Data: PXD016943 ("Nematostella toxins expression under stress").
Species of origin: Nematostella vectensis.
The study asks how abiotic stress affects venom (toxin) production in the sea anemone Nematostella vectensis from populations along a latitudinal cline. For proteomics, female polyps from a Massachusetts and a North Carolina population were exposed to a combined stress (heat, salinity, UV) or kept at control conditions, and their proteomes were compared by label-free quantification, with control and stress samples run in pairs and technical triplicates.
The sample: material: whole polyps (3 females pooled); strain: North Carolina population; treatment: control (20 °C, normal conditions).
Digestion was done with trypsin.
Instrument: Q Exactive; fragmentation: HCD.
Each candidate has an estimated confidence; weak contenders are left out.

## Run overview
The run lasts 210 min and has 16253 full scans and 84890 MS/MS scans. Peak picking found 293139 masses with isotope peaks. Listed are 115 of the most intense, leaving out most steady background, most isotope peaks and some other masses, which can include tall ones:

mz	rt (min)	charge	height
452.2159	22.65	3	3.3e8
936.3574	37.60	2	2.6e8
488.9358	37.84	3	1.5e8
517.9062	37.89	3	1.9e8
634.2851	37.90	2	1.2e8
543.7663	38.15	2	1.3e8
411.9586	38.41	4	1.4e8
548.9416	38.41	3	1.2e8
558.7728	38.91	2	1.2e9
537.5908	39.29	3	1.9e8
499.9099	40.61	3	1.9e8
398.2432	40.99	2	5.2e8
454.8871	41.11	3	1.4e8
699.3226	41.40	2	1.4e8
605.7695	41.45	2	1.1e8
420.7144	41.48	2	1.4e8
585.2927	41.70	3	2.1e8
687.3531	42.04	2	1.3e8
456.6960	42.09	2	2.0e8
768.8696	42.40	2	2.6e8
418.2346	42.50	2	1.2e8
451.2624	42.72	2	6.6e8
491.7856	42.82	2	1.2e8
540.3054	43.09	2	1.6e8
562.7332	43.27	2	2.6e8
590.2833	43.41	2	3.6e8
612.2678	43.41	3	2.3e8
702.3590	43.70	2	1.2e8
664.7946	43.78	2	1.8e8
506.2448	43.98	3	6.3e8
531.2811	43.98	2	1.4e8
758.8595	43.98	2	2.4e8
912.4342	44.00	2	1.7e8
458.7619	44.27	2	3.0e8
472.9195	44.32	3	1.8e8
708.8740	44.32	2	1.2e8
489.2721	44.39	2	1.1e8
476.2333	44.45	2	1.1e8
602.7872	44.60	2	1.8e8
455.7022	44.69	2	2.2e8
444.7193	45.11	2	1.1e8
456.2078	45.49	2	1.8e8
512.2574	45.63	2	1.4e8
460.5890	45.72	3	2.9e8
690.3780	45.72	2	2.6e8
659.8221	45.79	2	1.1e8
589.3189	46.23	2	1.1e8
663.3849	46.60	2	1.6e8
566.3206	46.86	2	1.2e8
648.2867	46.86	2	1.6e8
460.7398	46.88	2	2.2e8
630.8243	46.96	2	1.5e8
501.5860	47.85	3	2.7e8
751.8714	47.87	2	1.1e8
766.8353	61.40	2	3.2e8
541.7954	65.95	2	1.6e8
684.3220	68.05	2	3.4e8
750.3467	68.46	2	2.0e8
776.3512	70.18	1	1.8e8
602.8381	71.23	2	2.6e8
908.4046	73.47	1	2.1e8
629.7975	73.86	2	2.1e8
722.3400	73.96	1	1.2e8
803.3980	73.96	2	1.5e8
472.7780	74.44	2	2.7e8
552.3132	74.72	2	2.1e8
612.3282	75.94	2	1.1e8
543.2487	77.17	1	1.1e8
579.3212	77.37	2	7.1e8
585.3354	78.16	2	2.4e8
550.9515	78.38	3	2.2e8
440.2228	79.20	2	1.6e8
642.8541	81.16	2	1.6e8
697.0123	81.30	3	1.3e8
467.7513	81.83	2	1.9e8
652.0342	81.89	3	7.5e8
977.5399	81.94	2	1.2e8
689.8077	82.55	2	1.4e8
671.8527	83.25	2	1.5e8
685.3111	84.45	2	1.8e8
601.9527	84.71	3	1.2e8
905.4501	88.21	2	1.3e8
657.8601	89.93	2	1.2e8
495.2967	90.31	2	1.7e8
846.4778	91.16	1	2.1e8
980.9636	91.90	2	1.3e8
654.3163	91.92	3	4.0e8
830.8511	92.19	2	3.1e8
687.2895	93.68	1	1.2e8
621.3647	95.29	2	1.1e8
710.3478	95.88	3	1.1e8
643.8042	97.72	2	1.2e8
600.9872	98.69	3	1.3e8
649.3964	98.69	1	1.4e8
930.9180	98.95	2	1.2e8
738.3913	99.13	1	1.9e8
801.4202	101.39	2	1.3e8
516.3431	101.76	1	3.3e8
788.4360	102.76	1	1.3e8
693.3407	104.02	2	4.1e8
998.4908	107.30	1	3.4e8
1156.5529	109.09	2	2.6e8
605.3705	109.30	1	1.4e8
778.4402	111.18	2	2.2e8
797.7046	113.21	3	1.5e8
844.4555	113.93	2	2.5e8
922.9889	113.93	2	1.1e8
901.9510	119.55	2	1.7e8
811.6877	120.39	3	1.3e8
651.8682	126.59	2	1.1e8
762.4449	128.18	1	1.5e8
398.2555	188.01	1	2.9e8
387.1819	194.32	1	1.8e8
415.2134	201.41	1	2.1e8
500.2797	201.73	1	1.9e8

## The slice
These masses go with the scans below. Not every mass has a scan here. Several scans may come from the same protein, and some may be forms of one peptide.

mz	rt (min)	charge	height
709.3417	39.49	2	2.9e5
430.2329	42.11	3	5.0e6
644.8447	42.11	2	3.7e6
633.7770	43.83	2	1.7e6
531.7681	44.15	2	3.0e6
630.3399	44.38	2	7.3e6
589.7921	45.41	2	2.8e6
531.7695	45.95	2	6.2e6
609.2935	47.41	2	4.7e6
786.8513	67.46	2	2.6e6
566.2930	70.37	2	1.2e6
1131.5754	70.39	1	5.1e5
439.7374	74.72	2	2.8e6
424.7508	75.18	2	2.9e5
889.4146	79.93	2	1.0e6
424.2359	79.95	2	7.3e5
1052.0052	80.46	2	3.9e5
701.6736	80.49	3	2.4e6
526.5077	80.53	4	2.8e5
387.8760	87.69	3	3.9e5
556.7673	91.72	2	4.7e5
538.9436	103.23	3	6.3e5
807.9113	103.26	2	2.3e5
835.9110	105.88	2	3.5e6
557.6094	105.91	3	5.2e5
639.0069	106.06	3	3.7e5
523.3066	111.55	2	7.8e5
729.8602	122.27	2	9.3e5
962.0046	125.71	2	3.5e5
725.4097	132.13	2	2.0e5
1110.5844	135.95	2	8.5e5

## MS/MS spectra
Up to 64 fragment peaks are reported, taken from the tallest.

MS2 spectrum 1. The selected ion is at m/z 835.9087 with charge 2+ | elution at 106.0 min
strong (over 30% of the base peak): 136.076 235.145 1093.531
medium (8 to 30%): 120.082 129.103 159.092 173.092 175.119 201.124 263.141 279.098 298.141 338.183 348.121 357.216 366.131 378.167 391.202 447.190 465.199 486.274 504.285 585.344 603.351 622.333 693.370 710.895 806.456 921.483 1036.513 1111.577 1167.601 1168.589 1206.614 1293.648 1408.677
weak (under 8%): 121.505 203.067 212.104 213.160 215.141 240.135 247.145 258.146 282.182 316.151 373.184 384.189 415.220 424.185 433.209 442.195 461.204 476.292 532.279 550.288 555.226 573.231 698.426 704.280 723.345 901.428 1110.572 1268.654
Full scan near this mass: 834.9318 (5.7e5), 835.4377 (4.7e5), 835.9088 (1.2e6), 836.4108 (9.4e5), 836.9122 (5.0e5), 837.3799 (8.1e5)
Top candidate: VYDSLGDDLAGNLYR
Confidence: secure, 99%
Not ruled out: none
From: Arginine kinase 1 (NEMVEDRAFT_v1g79604, A7RER2)
Fragment ions:
m/z 175.12: y(1)
m/z 338.18: y(2)
m/z 622.33: y(5)
m/z 693.37: y(6)
m/z 806.46: y(7)
m/z 921.48: y(8)
m/z 1036.51: y(9)
m/z 1093.53: y(10)
m/z 1206.61: y(11)
m/z 1293.65: y(12)
m/z 1408.68: y(13)
m/z 263.14: b(2)
m/z 378.17: b(3)
m/z 465.20: b(4)
m/z 447.19: b(4)-18
m/z 235.15: a(2)
m/z 201.12: SL internal
m/z 203.07: DS internal
m/z 240.14: SLG-18 internal
m/z 258.15: SLG internal
m/z 279.10: YD internal
m/z 298.14: DSL-18 internal
m/z 316.15: DSL internal
m/z 348.12: YDS-18 internal
m/z 366.13: YDS internal
m/z 391.20: NLY internal
m/z 136.08: immonium Y

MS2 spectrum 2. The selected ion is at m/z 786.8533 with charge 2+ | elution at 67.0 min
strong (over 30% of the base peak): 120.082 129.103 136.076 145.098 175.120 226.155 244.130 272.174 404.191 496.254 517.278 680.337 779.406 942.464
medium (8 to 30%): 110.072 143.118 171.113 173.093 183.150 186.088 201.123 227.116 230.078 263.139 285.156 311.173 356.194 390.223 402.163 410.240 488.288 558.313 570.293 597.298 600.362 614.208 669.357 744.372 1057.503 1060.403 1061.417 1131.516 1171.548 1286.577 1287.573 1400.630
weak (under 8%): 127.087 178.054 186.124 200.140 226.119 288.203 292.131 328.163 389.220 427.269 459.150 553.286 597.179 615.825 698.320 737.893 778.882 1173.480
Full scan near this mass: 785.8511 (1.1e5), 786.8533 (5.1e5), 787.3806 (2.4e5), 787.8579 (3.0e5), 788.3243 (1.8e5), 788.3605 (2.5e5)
Top candidate: TANDNDYVYINDR
Confidence: secure, 99%
Not ruled out: none
From: MAM domain-containing protein (NEMVEDRAFT_v1g223207, A7T708)
Fragment ions:
m/z 175.12: y(1)
m/z 404.19: y(3)
m/z 517.28: y(4)
m/z 680.34: y(5)
m/z 779.41: y(6)
m/z 942.46: y(7)
m/z 1057.50: y(8)
m/z 1171.55: y(9)
m/z 1286.58: y(10)
m/z 1400.63: y(11)
m/z 173.09: b(2)
m/z 402.16: b(4)
m/z 614.21: b(6)-17
m/z 145.10: a(2)
m/z 459.15: NDND internal
m/z 136.08: immonium Y
m/z 1287.57: y(10) iso1

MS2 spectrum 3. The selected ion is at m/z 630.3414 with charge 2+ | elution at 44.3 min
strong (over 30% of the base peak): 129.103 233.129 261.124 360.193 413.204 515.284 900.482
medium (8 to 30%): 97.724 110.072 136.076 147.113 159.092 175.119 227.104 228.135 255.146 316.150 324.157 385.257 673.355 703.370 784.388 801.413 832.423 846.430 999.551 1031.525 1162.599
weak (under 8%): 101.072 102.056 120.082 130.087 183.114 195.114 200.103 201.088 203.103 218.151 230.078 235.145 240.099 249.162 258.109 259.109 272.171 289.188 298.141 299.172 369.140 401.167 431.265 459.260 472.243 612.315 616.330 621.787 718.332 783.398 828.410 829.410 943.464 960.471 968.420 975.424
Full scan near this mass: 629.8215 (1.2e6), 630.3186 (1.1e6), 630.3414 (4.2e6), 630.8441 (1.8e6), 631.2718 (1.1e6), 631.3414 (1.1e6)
Top candidate: PYVVQGTPEAAK
Confidence: secure, 99%
Not ruled out: none
From: Arginine kinase 1 (NEMVEDRAFT_v1g79604, A7RER2)
Fragment ions:
m/z 147.11: y(1)
m/z 218.15: y(2)
m/z 289.19: y(3)
m/z 515.28: y(5)
m/z 616.33: y(6)
m/z 673.36: y(7)
m/z 801.41: y(8)
m/z 900.48: y(9)
m/z 999.55: y(10)
m/z 261.12: b(2)
m/z 360.19: b(3)
m/z 459.26: b(4)
m/z 129.10: y(1)-18
m/z 130.09: y(1)-17
m/z 783.40: y(8)-18
m/z 784.39: y(8)-17
m/z 233.13: a(2)
m/z 431.27: a(4)
m/z 201.09: EA internal
m/z 227.10: PE internal
m/z 228.14: VQ internal
m/z 298.14: PEA internal
m/z 101.07: immonium Q
m/z 102.06: immonium E
m/z 136.08: immonium Y

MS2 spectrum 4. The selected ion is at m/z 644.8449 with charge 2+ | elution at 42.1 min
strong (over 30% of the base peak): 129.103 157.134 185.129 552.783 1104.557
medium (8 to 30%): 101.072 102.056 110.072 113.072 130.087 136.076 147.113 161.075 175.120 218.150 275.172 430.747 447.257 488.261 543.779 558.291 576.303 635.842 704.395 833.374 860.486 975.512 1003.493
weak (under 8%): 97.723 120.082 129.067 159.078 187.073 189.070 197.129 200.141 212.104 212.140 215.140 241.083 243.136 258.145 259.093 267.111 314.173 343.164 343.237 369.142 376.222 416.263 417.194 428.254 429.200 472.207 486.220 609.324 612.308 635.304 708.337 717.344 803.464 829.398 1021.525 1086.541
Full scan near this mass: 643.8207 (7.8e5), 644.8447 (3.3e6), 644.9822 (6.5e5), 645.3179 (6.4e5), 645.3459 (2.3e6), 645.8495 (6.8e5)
Top candidate: AIEDGVKEATGAK
Confidence: secure, 99%
Not ruled out: none
From: Arginine kinase 1 (NEMVEDRAFT_v1g79604, A7RER2)
Fragment ions:
m/z 147.11: y(1)
m/z 218.15: y(2)
m/z 275.17: y(3)
m/z 376.22: y(4)
m/z 447.26: y(5)
m/z 576.30: y(6)
m/z 704.40: y(7)
m/z 803.46: y(8)
m/z 860.49: y(9)
m/z 430.75: y(9)^2
m/z 975.51: y(10)
m/z 488.26: y(10)^2
m/z 1104.56: y(11)
m/z 552.78: y(11)^2
m/z 609.32: y(12)^2
m/z 185.13: b(2)
m/z 314.17: b(3)
m/z 429.20: b(4)
m/z 486.22: b(5)
m/z 129.10: y(1)-18
m/z 130.09: y(1)-17
m/z 200.14: y(2)-18
m/z 258.15: y(3)-17
m/z 558.29: y(6)-18
m/z 1086.54: y(11)-18
m/z 543.78: y(11)-18^2
m/z 157.13: a(2)
m/z 635.84: p-18^2
m/z 101.07: GA-28 internal
m/z 129.07: GA internal
m/z 159.08: TG internal
m/z 215.14: IE-28 internal
m/z 243.14: IE internal
m/z 428.25: VKEA internal
m/z 102.06: immonium E

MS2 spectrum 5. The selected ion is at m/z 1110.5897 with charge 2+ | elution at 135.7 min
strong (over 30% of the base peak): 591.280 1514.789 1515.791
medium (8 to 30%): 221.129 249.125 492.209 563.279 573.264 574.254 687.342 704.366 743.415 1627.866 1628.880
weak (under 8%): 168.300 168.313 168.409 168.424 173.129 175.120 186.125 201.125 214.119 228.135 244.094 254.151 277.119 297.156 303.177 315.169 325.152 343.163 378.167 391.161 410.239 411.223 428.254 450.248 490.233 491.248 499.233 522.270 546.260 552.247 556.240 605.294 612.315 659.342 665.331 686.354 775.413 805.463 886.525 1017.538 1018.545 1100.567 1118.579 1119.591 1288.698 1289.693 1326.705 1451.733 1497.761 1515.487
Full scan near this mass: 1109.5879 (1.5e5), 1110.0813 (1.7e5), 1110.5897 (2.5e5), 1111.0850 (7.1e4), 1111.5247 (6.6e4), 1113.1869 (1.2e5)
Top candidate: TFENVIPEGITPDEILFQR at M+2
Confidence: secure, 99%
Not ruled out: none
From: Uncharacterized protein (NEMVEDRAFT_v1g244314, A7SCK3)
Fragment ions:
m/z 175.12: y(1)
m/z 303.18: y(2)
m/z 450.25: y(3)
m/z 805.46: y(6)
m/z 1017.54: y(8)
m/z 1118.58: y(9)
m/z 1288.70: y(11)
m/z 1514.79: y(13)
m/z 1627.87: y(14)
m/z 249.13: b(2)
m/z 378.17: b(3)
m/z 492.21: b(4)
m/z 591.28: b(5)
m/z 704.37: b(6)
m/z 1100.57: b(10)
m/z 1497.76: y(13)-17
m/z 573.26: b(5)-18
m/z 574.25: b(5)-17
m/z 686.35: b(6)-18
m/z 687.34: b(6)-17
m/z 221.13: a(2)
m/z 186.13: NV-28 internal
m/z 214.12: NV internal
m/z 244.09: EN internal
m/z 277.12: FE internal
m/z 325.15: ENV-18 internal
m/z 343.16: ENV internal
m/z 391.16: FEN internal
m/z 490.23: FENV internal
m/z 1018.55: y(8) iso1
m/z 1119.59: y(9) iso1
m/z 1289.69: y(11) iso1
m/z 1515.79: y(13) iso1
m/z 1628.88: y(14) iso1

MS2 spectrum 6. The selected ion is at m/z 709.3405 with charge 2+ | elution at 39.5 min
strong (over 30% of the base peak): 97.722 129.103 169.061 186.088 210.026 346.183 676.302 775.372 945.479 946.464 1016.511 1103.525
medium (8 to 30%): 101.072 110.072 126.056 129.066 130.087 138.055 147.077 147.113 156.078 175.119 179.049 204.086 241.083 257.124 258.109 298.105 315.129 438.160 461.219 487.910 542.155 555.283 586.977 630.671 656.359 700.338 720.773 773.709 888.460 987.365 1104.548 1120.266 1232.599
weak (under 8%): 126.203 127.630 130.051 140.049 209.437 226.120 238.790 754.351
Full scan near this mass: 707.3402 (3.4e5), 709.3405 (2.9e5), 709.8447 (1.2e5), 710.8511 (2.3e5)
Top candidate: GQESAGIVTNDGNR
Confidence: secure, 99%
Not ruled out: none
From: Amidophosphoribosyltransferase (NEMVEDRAFT_v1g248582, A7T274)
Fragment ions:
m/z 175.12: y(1)
m/z 346.18: y(3)
m/z 461.22: y(4)
m/z 676.30: y(6)
m/z 775.37: y(7)
m/z 888.46: y(8)
m/z 945.48: y(9)
m/z 1016.51: y(10)
m/z 1103.53: y(11)
m/z 1232.60: y(12)
m/z 186.09: b(2)
m/z 315.13: b(3)
m/z 169.06: b(2)-17
m/z 298.11: b(3)-17
m/z 700.34: p-18^2
m/z 129.07: AG internal
m/z 258.11: QE internal
m/z 101.07: immonium Q

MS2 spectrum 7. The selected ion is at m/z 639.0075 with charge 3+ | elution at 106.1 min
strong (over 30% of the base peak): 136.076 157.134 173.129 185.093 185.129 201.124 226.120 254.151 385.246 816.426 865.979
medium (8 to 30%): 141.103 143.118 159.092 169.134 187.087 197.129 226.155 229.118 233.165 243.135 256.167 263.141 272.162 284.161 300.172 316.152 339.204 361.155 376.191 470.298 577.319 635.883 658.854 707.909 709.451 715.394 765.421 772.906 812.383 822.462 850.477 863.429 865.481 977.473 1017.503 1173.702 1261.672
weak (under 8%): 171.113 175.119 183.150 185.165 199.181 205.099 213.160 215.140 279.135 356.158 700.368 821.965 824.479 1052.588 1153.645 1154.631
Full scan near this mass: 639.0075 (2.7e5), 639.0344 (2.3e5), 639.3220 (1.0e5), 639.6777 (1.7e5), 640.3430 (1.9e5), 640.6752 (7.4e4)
Top candidate: [Acetyl]-AAVSDLYTDLDGHLVRK
Confidence: secure, 99%
Not ruled out: none
From: JmjC domain-containing protein (NEMVEDRAFT_v1g231221, A7SZQ5)
Fragment ions:
m/z 709.45: y(6)
m/z 824.48: y(7)
m/z 1052.59: y(9)
m/z 1153.65: y(10)
m/z 577.32: y(10)^2
m/z 658.85: y(11)^2
m/z 715.39: y(12)^2
m/z 772.91: y(13)^2
m/z 816.43: y(14)^2
m/z 185.09: b(2)
m/z 284.16: b(3)
m/z 863.43: b(8)
m/z 256.17: a(3)
m/z 136.08: immonium Y

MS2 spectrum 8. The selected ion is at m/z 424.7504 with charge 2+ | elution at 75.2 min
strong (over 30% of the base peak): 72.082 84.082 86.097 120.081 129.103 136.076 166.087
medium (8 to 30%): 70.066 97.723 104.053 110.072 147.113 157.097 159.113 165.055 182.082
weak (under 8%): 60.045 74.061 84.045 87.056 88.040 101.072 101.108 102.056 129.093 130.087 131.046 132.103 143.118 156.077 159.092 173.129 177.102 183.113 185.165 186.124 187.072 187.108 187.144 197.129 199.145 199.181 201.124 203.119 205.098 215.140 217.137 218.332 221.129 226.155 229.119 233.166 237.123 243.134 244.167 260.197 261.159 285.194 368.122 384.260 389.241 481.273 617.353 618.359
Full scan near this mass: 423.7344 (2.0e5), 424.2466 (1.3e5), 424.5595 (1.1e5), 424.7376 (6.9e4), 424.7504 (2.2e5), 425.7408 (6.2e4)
Top candidate: GKVVIDAF
Confidence: outside chance, 35%
Not ruled out: none
From: 26S proteasome non-ATPase regulatory subunit 14 (NEMVEDRAFT_v1g239961, A7RQF7), if the peptide is right
Fragment ions:
m/z 166.09: y(1)
m/z 237.12: y(2)
m/z 186.12: b(2)
m/z 285.19: b(3)
m/z 384.26: b(4)
m/z 72.08: immonium V
m/z 84.08: immonium K-17
m/z 86.10: immonium L/I
m/z 88.04: immonium D
m/z 101.11: immonium K
m/z 120.08: immonium F

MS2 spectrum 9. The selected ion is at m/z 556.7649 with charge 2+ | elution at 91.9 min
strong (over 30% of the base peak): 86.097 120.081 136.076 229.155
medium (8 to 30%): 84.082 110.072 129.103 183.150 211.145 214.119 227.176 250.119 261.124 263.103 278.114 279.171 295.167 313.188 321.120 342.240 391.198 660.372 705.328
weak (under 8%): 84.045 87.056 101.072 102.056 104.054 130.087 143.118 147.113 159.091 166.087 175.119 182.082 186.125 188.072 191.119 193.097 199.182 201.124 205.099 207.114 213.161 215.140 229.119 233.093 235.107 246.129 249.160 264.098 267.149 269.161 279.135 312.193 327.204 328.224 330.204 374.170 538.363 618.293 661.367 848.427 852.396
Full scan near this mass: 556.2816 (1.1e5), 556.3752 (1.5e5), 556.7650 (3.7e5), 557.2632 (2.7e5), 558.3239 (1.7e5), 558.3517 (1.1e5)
Top candidate: [Acetyl]-AFFSSQNNR
Confidence: secure, 98%
Not ruled out: none
From: isocitrate lyase (NEMVEDRAFT_v1g179675, A7RM89)
Fragment ions:
m/z 175.12: y(1)
m/z 618.29: y(5)
m/z 705.33: y(6)
m/z 852.40: y(7)
m/z 261.12: b(2)
m/z 84.05: immonium Q-17
m/z 87.06: immonium N
m/z 101.07: immonium Q
m/z 120.08: immonium F

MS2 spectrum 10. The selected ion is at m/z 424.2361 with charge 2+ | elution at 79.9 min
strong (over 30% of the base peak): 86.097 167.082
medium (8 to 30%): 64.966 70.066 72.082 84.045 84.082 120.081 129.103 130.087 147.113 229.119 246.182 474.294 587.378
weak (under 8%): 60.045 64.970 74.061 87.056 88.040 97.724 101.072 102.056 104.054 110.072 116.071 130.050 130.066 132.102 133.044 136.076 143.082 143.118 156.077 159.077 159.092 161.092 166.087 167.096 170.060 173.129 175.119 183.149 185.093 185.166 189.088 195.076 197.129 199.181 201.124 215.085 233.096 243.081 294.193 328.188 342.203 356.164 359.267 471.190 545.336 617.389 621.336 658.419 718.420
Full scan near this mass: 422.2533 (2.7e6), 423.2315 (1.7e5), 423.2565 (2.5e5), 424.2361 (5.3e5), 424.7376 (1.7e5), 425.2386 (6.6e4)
Top candidate: EMLDLVK
Confidence: uncertain, 50%
Not ruled out: EMLDIVK (uncertain, 50%)
I/L variants: identical fragment masses.
From: 26S proteasome non-ATPase regulatory subunit 14 (NEMVEDRAFT_v1g239961, A7RQF7)
Fragment ions (top candidate):
m/z 147.11: y(1)
m/z 246.18: y(2)
m/z 359.27: y(3)
m/z 474.29: y(4)
m/z 587.38: y(5)
m/z 294.19: y(5)^2
m/z 718.42: y(6)
m/z 129.10: y(1)-18
m/z 130.09: y(1)-17
m/z 243.08: b(2)-18
m/z 356.16: b(3)-18
m/z 471.19: b(4)-18
m/z 102.06: a(1)
m/z 233.10: a(2)
m/z 201.12: LD-28 internal
m/z 229.12: LD internal
m/z 328.19: DLV internal
m/z 342.20: LDL internal
m/z 72.08: immonium V
m/z 84.05: immonium E-18
m/z 84.08: immonium K-17
m/z 86.10: immonium L/I
m/z 88.04: immonium D
m/z 104.05: immonium M

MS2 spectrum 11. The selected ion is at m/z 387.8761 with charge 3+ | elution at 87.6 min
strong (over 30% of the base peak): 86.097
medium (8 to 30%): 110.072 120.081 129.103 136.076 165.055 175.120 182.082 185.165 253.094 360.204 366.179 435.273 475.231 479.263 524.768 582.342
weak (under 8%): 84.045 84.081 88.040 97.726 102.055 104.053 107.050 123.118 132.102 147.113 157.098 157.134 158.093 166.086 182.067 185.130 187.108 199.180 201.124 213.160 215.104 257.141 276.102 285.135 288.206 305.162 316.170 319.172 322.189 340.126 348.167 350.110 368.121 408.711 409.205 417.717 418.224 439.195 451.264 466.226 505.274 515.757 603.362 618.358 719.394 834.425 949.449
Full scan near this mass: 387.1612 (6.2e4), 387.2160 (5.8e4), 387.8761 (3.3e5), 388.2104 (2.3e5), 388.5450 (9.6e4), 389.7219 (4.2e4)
Top candidate: LVDDHFLFR
Confidence: secure, 99%
Not ruled out: none
From: Arginine kinase 1 (NEMVEDRAFT_v1g79604, A7RER2)
Fragment ions:
m/z 175.12: y(1)
m/z 322.19: y(2)
m/z 435.27: y(3)
m/z 582.34: y(4)
m/z 719.39: y(5)
m/z 360.20: y(5)^2
m/z 834.43: y(6)
m/z 417.72: y(6)^2
m/z 949.45: y(7)
m/z 475.23: y(7)^2
m/z 524.77: y(8)^2
m/z 213.16: b(2)
m/z 158.09: y(1)-17
m/z 305.16: y(2)-17
m/z 408.71: y(6)-18^2
m/z 409.21: y(6)-17^2
m/z 466.23: y(7)-18^2
m/z 515.76: y(8)-18^2
m/z 185.17: a(2)
m/z 187.11: VD-28 internal
m/z 215.10: VD internal
m/z 253.09: DH internal
m/z 257.14: HF-28 internal
m/z 285.14: HF internal
m/z 368.12: DDH internal
m/z 86.10: immonium L/I
m/z 88.04: immonium D
m/z 110.07: immonium H
m/z 120.08: immonium F

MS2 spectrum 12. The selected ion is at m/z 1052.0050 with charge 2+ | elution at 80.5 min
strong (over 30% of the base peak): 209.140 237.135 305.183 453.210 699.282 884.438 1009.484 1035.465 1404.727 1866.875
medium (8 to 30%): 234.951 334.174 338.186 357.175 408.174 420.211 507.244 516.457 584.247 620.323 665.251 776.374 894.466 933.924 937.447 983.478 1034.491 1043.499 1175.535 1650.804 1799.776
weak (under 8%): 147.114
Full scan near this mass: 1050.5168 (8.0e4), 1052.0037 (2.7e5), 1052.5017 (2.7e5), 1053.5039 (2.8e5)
Top candidate: HVTDMDPEKISTELSDSAK
Confidence: secure, 99%
Not ruled out: none
From: Arginine kinase 1 (NEMVEDRAFT_v1g79604, A7RER2)
Fragment ions:
m/z 147.11: y(1)
m/z 305.18: y(3)
m/z 420.21: y(4)
m/z 507.24: y(5)
m/z 620.32: y(6)
m/z 937.45: y(9)
m/z 1404.73: y(13)
m/z 1650.80: y(15)
m/z 1866.88: y(17)
m/z 933.92: y(17)^2
m/z 983.48: y(18)^2
m/z 237.14: b(2)
m/z 338.19: b(3)
m/z 453.21: b(4)
m/z 584.25: b(5)
m/z 699.28: b(6)
m/z 1035.47: b(9)-18
m/z 209.14: a(2)
m/z 1043.50: p-17^2

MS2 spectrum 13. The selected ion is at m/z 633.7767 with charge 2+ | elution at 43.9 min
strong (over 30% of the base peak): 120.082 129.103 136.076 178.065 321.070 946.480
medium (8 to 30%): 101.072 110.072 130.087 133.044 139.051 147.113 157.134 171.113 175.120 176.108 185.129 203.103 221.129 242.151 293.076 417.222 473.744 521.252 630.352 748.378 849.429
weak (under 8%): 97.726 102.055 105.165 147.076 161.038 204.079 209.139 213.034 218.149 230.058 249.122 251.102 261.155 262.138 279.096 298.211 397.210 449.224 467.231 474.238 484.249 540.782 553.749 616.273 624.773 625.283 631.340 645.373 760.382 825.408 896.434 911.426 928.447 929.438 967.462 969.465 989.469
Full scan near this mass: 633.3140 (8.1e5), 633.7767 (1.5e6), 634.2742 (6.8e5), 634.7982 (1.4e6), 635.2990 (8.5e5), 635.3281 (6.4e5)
Top candidate: C[Carbamidomethyl]C[Carbamidomethyl]PTNIGTGMR
Confidence: secure, 99%
Not ruled out: none
From: Arginine kinase 1 (NEMVEDRAFT_v1g79604, A7RER2)
Fragment ions:
m/z 175.12: y(1)
m/z 521.25: y(5)
m/z 748.38: y(7)
m/z 849.43: y(8)
m/z 946.48: y(9)
m/z 473.74: y(9)^2
m/z 321.07: b(2)
m/z 133.04: a(1)
m/z 293.08: a(2)
m/z 624.77: p-18^2

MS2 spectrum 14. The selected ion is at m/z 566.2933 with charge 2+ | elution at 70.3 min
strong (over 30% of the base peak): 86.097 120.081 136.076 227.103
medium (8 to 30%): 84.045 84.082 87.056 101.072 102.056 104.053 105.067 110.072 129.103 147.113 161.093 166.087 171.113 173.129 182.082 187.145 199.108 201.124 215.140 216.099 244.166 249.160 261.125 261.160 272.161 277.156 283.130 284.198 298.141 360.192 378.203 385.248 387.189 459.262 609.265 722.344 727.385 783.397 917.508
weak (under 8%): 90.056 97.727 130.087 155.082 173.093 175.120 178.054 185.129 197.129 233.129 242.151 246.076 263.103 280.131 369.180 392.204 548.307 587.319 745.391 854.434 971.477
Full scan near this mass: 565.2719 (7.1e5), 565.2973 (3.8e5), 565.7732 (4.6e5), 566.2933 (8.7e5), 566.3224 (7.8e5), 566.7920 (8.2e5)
Against scan 3, this peptide measures about 128.10 Da lighter. Recurring here: that scan's b(2), b(3) and b(4). Shifted by that mass: scan 3's y(2) to 90.06 (y(1) here), y(3) to 161.09 (y(2) here), y(5) to 387.19 (y(4) here).
Top candidate: PYVVQGTPEAA
Confidence: secure, 99%
Not ruled out: none
From: Arginine kinase 1 (NEMVEDRAFT_v1g79604, A7RER2)
Fragment ions:
m/z 90.06: y(1)
m/z 161.09: y(2)
m/z 387.19: y(4)
m/z 261.13: b(2)
m/z 360.19: b(3)
m/z 459.26: b(4)
m/z 587.32: b(5)
m/z 745.39: b(7)
m/z 971.48: b(9)
m/z 369.18: y(4)-18
m/z 854.43: y(9)-17
m/z 727.39: b(7)-18
m/z 233.13: a(2)
m/z 280.13: PEA-18 internal
m/z 298.14: PEA internal
m/z 84.05: immonium E-18
m/z 101.07: immonium Q
m/z 102.06: immonium E
m/z 136.08: immonium Y

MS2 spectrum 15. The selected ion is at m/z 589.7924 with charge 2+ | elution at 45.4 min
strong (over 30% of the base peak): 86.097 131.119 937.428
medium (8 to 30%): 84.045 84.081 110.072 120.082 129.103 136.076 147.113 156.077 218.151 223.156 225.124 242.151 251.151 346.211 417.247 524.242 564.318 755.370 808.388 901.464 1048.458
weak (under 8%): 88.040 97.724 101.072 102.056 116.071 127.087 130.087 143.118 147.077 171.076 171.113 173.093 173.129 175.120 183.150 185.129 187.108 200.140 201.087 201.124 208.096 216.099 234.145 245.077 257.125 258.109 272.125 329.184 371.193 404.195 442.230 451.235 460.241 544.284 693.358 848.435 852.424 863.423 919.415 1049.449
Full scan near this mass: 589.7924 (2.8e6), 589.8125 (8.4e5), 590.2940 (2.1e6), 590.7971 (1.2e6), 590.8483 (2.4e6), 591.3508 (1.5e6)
Top candidate: LQEDEFAQAK
Confidence: secure, 99%
Not ruled out: none
From: isocitrate lyase (NEMVEDRAFT_v1g179675, A7RM89)
Fragment ions:
m/z 147.11: y(1)
m/z 218.15: y(2)
m/z 346.21: y(3)
m/z 417.25: y(4)
m/z 564.32: y(5)
m/z 693.36: y(6)
m/z 808.39: y(7)
m/z 937.43: y(8)
m/z 242.15: b(2)
m/z 371.19: b(3)
m/z 129.10: y(1)-18
m/z 130.09: y(1)-17
m/z 200.14: y(2)-18
m/z 201.12: y(2)-17
m/z 329.18: y(3)-17
m/z 919.42: y(8)-18
m/z 1048.46: y(9)-17
m/z 524.24: y(9)-18^2
m/z 225.12: b(2)-17
m/z 245.08: ED internal
m/z 258.11: QE internal
m/z 84.05: immonium E-18
m/z 84.08: immonium K-17
m/z 86.10: immonium L/I
m/z 88.04: immonium D
m/z 101.07: immonium Q
m/z 102.06: immonium E
m/z 120.08: immonium F

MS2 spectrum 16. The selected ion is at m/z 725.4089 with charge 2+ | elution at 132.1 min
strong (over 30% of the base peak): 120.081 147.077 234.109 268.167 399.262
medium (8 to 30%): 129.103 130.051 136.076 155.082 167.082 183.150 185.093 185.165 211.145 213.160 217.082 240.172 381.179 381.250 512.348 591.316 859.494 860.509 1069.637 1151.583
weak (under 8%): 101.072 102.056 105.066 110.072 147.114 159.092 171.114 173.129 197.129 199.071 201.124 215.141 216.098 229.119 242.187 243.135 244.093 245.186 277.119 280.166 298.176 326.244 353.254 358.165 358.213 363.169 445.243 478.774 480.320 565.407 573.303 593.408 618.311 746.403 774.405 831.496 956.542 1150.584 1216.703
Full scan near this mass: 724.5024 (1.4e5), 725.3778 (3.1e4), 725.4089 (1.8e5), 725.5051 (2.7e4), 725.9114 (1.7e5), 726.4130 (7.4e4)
Top candidate: not identified

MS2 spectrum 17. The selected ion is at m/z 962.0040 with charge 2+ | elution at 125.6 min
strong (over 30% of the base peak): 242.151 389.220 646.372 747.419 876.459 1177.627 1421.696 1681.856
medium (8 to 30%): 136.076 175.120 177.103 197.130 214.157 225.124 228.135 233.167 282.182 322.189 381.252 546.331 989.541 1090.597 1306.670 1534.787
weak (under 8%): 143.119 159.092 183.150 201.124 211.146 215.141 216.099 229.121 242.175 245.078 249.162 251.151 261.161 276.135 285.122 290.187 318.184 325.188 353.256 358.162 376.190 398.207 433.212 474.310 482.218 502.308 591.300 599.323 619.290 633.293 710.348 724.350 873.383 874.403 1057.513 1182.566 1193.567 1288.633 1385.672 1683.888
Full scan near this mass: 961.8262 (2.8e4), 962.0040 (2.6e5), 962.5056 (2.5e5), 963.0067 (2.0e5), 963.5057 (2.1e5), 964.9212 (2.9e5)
Top candidate: IQFIDESTLETPNLFR
Confidence: secure, 99%
Not ruled out: none
From: Uncharacterized protein (NEMVEDRAFT_v1g244314, A7SCK3)
Fragment ions:
m/z 175.12: y(1)
m/z 322.19: y(2)
m/z 646.37: y(5)
m/z 747.42: y(6)
m/z 876.46: y(7)
m/z 989.54: y(8)
m/z 1090.60: y(9)
m/z 1177.63: y(10)
m/z 1306.67: y(11)
m/z 1421.70: y(12)
m/z 1534.79: y(13)
m/z 1681.86: y(14)
m/z 242.15: b(2)
m/z 389.22: b(3)
m/z 502.31: b(4)
m/z 225.12: b(2)-17
m/z 599.32: b(5)-18
m/z 214.16: a(2)
m/z 474.31: a(4)
m/z 197.13: TL-18 internal
m/z 201.12: ID-28 internal
m/z 215.14: TL internal
m/z 228.14: NL internal
m/z 229.12: ID internal
m/z 233.17: FI-28 internal
m/z 245.08: DE internal
m/z 261.16: FI internal
m/z 276.14: QF internal
m/z 325.19: PNL internal
m/z 358.16: IDE internal
m/z 376.19: FID internal

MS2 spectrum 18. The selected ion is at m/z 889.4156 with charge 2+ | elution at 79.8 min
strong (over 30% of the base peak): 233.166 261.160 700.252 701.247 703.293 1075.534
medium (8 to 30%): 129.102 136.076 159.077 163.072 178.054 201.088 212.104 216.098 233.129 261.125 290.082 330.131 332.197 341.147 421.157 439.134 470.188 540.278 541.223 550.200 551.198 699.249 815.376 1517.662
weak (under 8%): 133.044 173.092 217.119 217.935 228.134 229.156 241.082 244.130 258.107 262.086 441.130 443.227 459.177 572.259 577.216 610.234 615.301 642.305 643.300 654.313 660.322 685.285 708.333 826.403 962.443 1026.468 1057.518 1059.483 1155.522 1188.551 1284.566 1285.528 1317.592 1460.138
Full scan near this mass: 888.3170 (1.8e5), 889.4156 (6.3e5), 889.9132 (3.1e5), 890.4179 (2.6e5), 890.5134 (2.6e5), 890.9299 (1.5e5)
Top candidate: FLAEEEDKLPNEEASG
Confidence: secure, 99%
Not ruled out: none
From: Arginine kinase 1 (NEMVEDRAFT_v1g79604, A7RER2)
Fragment ions:
m/z 163.07: y(2)
m/z 703.29: y(7)
m/z 1059.48: y(10)
m/z 1188.55: y(11)
m/z 1317.59: y(12)
m/z 1517.66: y(14)
m/z 261.16: b(2)
m/z 332.20: b(3)
m/z 962.44: b(8)
m/z 1075.53: b(9)
m/z 708.33: b(12)^2
m/z 216.10: y(3)-18
m/z 685.29: y(7)-18
m/z 443.23: b(4)-18
m/z 1057.52: b(9)-18
m/z 233.17: a(2)
m/z 330.13: AEE internal
m/z 341.15: PNE internal
m/z 470.19: PNEE internal
m/z 541.22: PNEEA internal

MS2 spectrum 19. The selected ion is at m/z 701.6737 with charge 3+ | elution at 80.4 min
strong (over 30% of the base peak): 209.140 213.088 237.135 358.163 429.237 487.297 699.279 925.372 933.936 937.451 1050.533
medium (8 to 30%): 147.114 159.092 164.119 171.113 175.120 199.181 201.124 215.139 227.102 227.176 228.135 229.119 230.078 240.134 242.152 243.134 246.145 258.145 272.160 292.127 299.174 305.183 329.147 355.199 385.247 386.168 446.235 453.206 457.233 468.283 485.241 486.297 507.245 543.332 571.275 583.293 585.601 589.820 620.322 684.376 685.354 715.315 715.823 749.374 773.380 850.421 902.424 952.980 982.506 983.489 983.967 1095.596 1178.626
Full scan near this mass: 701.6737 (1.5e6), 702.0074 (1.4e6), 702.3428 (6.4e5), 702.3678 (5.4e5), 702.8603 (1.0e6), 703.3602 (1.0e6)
Same neutral mass as scan 12, in a different charge state and at about the same time. Shared peaks include scan 12's b(6), y(1), y(3), y(5), y(6), y(9), y(17)^2 and y(18)^2.
Top candidate: HVTDMDPEKISTELSDSAK
Confidence: secure, 99%
Not ruled out: none
From: Arginine kinase 1 (NEMVEDRAFT_v1g79604, A7RER2)
Fragment ions:
m/z 147.11: y(1)
m/z 305.18: y(3)
m/z 507.25: y(5)
m/z 620.32: y(6)
m/z 749.37: y(7)
m/z 850.42: y(8)
m/z 937.45: y(9)
m/z 1050.53: y(10)
m/z 1178.63: y(11)
m/z 589.82: y(11)^2
m/z 933.94: y(17)^2
m/z 983.49: y(18)^2
m/z 237.14: b(2)
m/z 453.21: b(4)
m/z 699.28: b(6)
m/z 925.37: b(8)
m/z 201.12: y(2)-17
m/z 209.14: a(2)
m/z 213.09: DP internal
m/z 215.14: EL-28 internal
m/z 227.10: PE internal
m/z 240.13: EK-18 internal
m/z 243.13: EL internal
m/z 258.15: EK internal
m/z 355.20: PEK internal
m/z 468.28: PEKI internal

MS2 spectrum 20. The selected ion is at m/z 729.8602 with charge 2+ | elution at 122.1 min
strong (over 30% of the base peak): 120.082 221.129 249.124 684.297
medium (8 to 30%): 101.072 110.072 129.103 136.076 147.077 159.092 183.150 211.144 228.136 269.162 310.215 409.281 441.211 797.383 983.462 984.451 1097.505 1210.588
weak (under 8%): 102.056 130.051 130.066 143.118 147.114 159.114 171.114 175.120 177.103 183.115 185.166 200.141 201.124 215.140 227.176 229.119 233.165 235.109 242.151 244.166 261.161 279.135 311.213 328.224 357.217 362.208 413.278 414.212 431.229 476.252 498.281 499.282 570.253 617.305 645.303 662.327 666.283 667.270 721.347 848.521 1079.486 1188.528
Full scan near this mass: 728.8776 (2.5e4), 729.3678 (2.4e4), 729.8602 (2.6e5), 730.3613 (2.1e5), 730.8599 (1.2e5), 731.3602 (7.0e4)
Top candidate: TFLNWINEGDHL
Confidence: secure, 99%
Not ruled out: none
From: Arginine kinase 1 (NEMVEDRAFT_v1g79604, A7RER2)
Fragment ions:
m/z 269.16: y(2)
m/z 441.21: y(4)
m/z 570.25: y(5)
m/z 684.30: y(6)
m/z 797.38: y(7)
m/z 983.46: y(8)
m/z 1097.51: y(9)
m/z 1210.59: y(10)
m/z 249.12: b(2)
m/z 362.21: b(3)
m/z 476.25: b(4)
m/z 662.33: b(5)
m/z 666.28: y(6)-18
m/z 667.27: y(6)-17
m/z 1079.49: y(9)-18
m/z 645.30: b(5)-17
m/z 221.13: a(2)
m/z 721.35: p-17^2
m/z 200.14: LN-28 internal
m/z 228.14: LN internal
m/z 233.17: FL-28 internal
m/z 261.16: FL internal
m/z 414.21: LNW internal
m/z 102.06: immonium E
m/z 110.07: immonium H
m/z 120.08: immonium F
m/z 159.09: immonium W

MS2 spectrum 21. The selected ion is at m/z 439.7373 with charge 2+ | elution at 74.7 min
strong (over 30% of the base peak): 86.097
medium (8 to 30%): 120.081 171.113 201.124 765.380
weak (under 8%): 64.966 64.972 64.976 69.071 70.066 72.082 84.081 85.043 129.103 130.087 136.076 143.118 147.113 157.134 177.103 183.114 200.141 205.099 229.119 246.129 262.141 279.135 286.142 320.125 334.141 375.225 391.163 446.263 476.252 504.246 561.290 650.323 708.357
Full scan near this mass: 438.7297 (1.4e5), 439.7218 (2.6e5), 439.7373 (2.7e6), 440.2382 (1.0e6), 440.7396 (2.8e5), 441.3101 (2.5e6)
Top candidate: IGFDAIDK
Confidence: secure, 99%
Not ruled out: none
From: Arginine kinase 1 (NEMVEDRAFT_v1g79604, A7RER2)
Fragment ions:
m/z 147.11: y(1)
m/z 262.14: y(2)
m/z 375.23: y(3)
m/z 446.26: y(4)
m/z 561.29: y(5)
m/z 708.36: y(6)
m/z 765.38: y(7)
m/z 171.11: b(2)
m/z 504.25: b(5)
m/z 129.10: y(1)-18
m/z 130.09: y(1)-17
m/z 143.12: a(2)
m/z 476.25: a(5)
m/z 177.10: GF-28 internal
m/z 201.12: ID-28 internal
m/z 205.10: GF internal
m/z 229.12: ID internal
m/z 320.13: GFD internal
m/z 334.14: FDA internal
m/z 391.16: GFDA internal
m/z 84.08: immonium K-17
m/z 86.10: immonium L/I
m/z 120.08: immonium F

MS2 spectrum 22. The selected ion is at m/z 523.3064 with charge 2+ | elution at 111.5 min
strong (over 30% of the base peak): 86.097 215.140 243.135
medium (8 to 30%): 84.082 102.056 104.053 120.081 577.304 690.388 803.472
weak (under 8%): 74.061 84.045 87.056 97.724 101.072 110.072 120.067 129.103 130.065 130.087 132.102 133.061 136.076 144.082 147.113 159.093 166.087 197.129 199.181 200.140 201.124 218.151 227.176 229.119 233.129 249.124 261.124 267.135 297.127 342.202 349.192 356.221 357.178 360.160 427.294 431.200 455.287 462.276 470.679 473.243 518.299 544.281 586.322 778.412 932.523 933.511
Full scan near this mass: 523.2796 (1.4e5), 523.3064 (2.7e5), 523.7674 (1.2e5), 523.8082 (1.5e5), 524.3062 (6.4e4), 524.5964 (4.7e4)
Top candidate: LEIIDLMAK
Confidence: secure, 99%
Not ruled out: none
From: Arginine kinase 1 (NEMVEDRAFT_v1g79604, A7RER2)
Fragment ions:
m/z 147.11: y(1)
m/z 218.15: y(2)
m/z 349.19: y(3)
m/z 462.28: y(4)
m/z 577.30: y(5)
m/z 690.39: y(6)
m/z 803.47: y(7)
m/z 932.52: y(8)
m/z 243.14: b(2)
m/z 356.22: b(3)
m/z 129.10: y(1)-18
m/z 130.09: y(1)-17
m/z 200.14: y(2)-18
m/z 201.12: y(2)-17
m/z 215.14: a(2)
m/z 199.18: II-28 internal
m/z 227.18: II internal
m/z 229.12: ID internal
m/z 342.20: IID internal
m/z 360.16: DLM internal
m/z 431.20: DLMA internal
m/z 455.29: IIDL internal
m/z 473.24: IDLM internal
m/z 84.05: immonium E-18
m/z 84.08: immonium K-17
m/z 86.10: immonium L/I
m/z 102.06: immonium E
m/z 104.05: immonium M

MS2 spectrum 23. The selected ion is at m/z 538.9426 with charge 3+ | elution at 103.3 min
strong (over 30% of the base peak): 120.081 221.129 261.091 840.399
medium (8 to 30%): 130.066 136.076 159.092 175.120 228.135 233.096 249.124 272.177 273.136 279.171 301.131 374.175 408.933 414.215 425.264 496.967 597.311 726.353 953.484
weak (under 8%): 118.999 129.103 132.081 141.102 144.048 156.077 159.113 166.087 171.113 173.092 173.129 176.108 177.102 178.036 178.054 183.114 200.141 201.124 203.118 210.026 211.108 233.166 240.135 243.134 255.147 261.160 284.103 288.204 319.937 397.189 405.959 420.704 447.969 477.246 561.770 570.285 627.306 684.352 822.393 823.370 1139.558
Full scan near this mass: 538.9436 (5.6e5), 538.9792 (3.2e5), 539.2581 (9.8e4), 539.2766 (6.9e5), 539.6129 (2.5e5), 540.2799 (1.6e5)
Compared with scan 20, the neutral mass is about 156.10 Da heavier. The peaks in common include that scan's b(2). Moved by the same mass: that scan's y(2) to 425.26 (y(3) here), y(4) to 597.31 (y(5) here), y(5) to 726.35 (y(6) here), y(6) to 840.40 (y(7) here), y(7) to 953.48 (y(8) here).
Top candidate: TFLNWINEGDHLR
Confidence: secure, 99%
Not ruled out: none
From: Arginine kinase 1 (NEMVEDRAFT_v1g79604, A7RER2)
Fragment ions:
m/z 175.12: y(1)
m/z 288.20: y(2)
m/z 425.26: y(3)
m/z 597.31: y(5)
m/z 726.35: y(6)
m/z 840.40: y(7)
m/z 420.70: y(7)^2
m/z 953.48: y(8)
m/z 477.25: y(8)^2
m/z 1139.56: y(9)
m/z 570.29: y(9)^2
m/z 627.31: y(10)^2
m/z 249.12: b(2)
m/z 822.39: y(7)-18
m/z 823.37: y(7)-17
m/z 561.77: y(9)-17^2
m/z 221.13: a(2)
m/z 200.14: LN-28 internal
m/z 228.14: LN internal
m/z 233.17: FL-28 internal
m/z 261.16: FL internal
m/z 273.14: NW-28 internal
m/z 301.13: NW internal
m/z 414.22: LNW internal
m/z 120.08: immonium F
m/z 159.09: immonium W

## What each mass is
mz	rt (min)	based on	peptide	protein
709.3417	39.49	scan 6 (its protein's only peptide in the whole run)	GQESAGIVTNDGNR	Amidophosphoribosyltransferase (A7T274) (rests on one peptide)
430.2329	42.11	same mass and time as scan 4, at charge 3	AIEDGVKEATGAK	Arginine kinase 1 (A7RER2)
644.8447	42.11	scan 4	AIEDGVKEATGAK	Arginine kinase 1 (A7RER2)
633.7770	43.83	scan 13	C[Carbamidomethyl]C[Carbamidomethyl]PTNIGTGMR	Arginine kinase 1 (A7RER2)
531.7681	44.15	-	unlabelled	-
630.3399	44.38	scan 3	PYVVQGTPEAAK	Arginine kinase 1 (A7RER2)
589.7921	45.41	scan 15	LQEDEFAQAK	isocitrate lyase (A7RM89)
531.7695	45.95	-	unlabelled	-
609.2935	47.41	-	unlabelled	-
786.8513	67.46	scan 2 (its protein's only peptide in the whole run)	TANDNDYVYINDR	MAM domain-containing protein (A7T708) (rests on one peptide)
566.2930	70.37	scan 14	PYVVQGTPEAA	Arginine kinase 1 (A7RER2)
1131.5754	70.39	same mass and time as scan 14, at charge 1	PYVVQGTPEAA	Arginine kinase 1 (A7RER2)
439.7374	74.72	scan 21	IGFDAIDK	Arginine kinase 1 (A7RER2)
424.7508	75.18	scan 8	GKVVIDAF (only a guess)	26S proteasome non-ATPase regulatory subunit 14 (A7RQF7), if the peptide is right
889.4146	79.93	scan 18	FLAEEEDKLPNEEASG	Arginine kinase 1 (A7RER2)
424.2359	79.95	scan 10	EMLDLVK (I or L uncertain)	26S proteasome non-ATPase regulatory subunit 14 (A7RQF7)
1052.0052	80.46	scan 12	HVTDMDPEKISTELSDSAK	Arginine kinase 1 (A7RER2)
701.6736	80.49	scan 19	HVTDMDPEKISTELSDSAK	Arginine kinase 1 (A7RER2)
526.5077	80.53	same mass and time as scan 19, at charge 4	HVTDMDPEKISTELSDSAK	Arginine kinase 1 (A7RER2)
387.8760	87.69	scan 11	LVDDHFLFR	Arginine kinase 1 (A7RER2)
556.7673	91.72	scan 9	[Acetyl]-AFFSSQNNR	isocitrate lyase (A7RM89)
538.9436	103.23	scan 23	TFLNWINEGDHLR	Arginine kinase 1 (A7RER2)
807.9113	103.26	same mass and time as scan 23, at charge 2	TFLNWINEGDHLR	Arginine kinase 1 (A7RER2)
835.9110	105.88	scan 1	VYDSLGDDLAGNLYR	Arginine kinase 1 (A7RER2)
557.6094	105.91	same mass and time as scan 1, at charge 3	VYDSLGDDLAGNLYR	Arginine kinase 1 (A7RER2)
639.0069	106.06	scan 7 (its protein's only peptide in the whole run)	[Acetyl]-AAVSDLYTDLDGHLVRK	JmjC domain-containing protein (A7SZQ5) (rests on one peptide)
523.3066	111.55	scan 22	LEIIDLMAK	Arginine kinase 1 (A7RER2)
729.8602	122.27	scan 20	TFLNWINEGDHL	Arginine kinase 1 (A7RER2)
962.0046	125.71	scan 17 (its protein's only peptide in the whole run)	IQFIDESTLETPNLFR	Uncharacterized protein (A7SCK3) (rests on one peptide)
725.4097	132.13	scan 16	unlabelled	-
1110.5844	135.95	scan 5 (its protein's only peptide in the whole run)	TFENVIPEGITPDEILFQR at M+2	Uncharacterized protein (A7SCK3) (rests on one peptide)

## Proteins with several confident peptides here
- Scans 1, 3, 4, 11, 12, 13, 14, 18, 19, 20, 21, 22 and 23: 12 peptides of Arginine kinase 1 (NEMVEDRAFT_v1g79604, A7RER2). These scans cover residues 2-13, 123-141, 170-193, 205-213, 241-253, 276-288, 302-312, 326-333 and 381-396 of its 396 residues.
- Scans 5 and 17: 2 peptides of Uncharacterized protein (NEMVEDRAFT_v1g244314, A7SCK3). These scans cover residues 110-128 and 209-224 of its 320 residues.
- Scans 9 and 15: 2 peptides of isocitrate lyase (NEMVEDRAFT_v1g179675, A7RM89). These scans cover residues 2-10 and 365-374 of its 428 residues.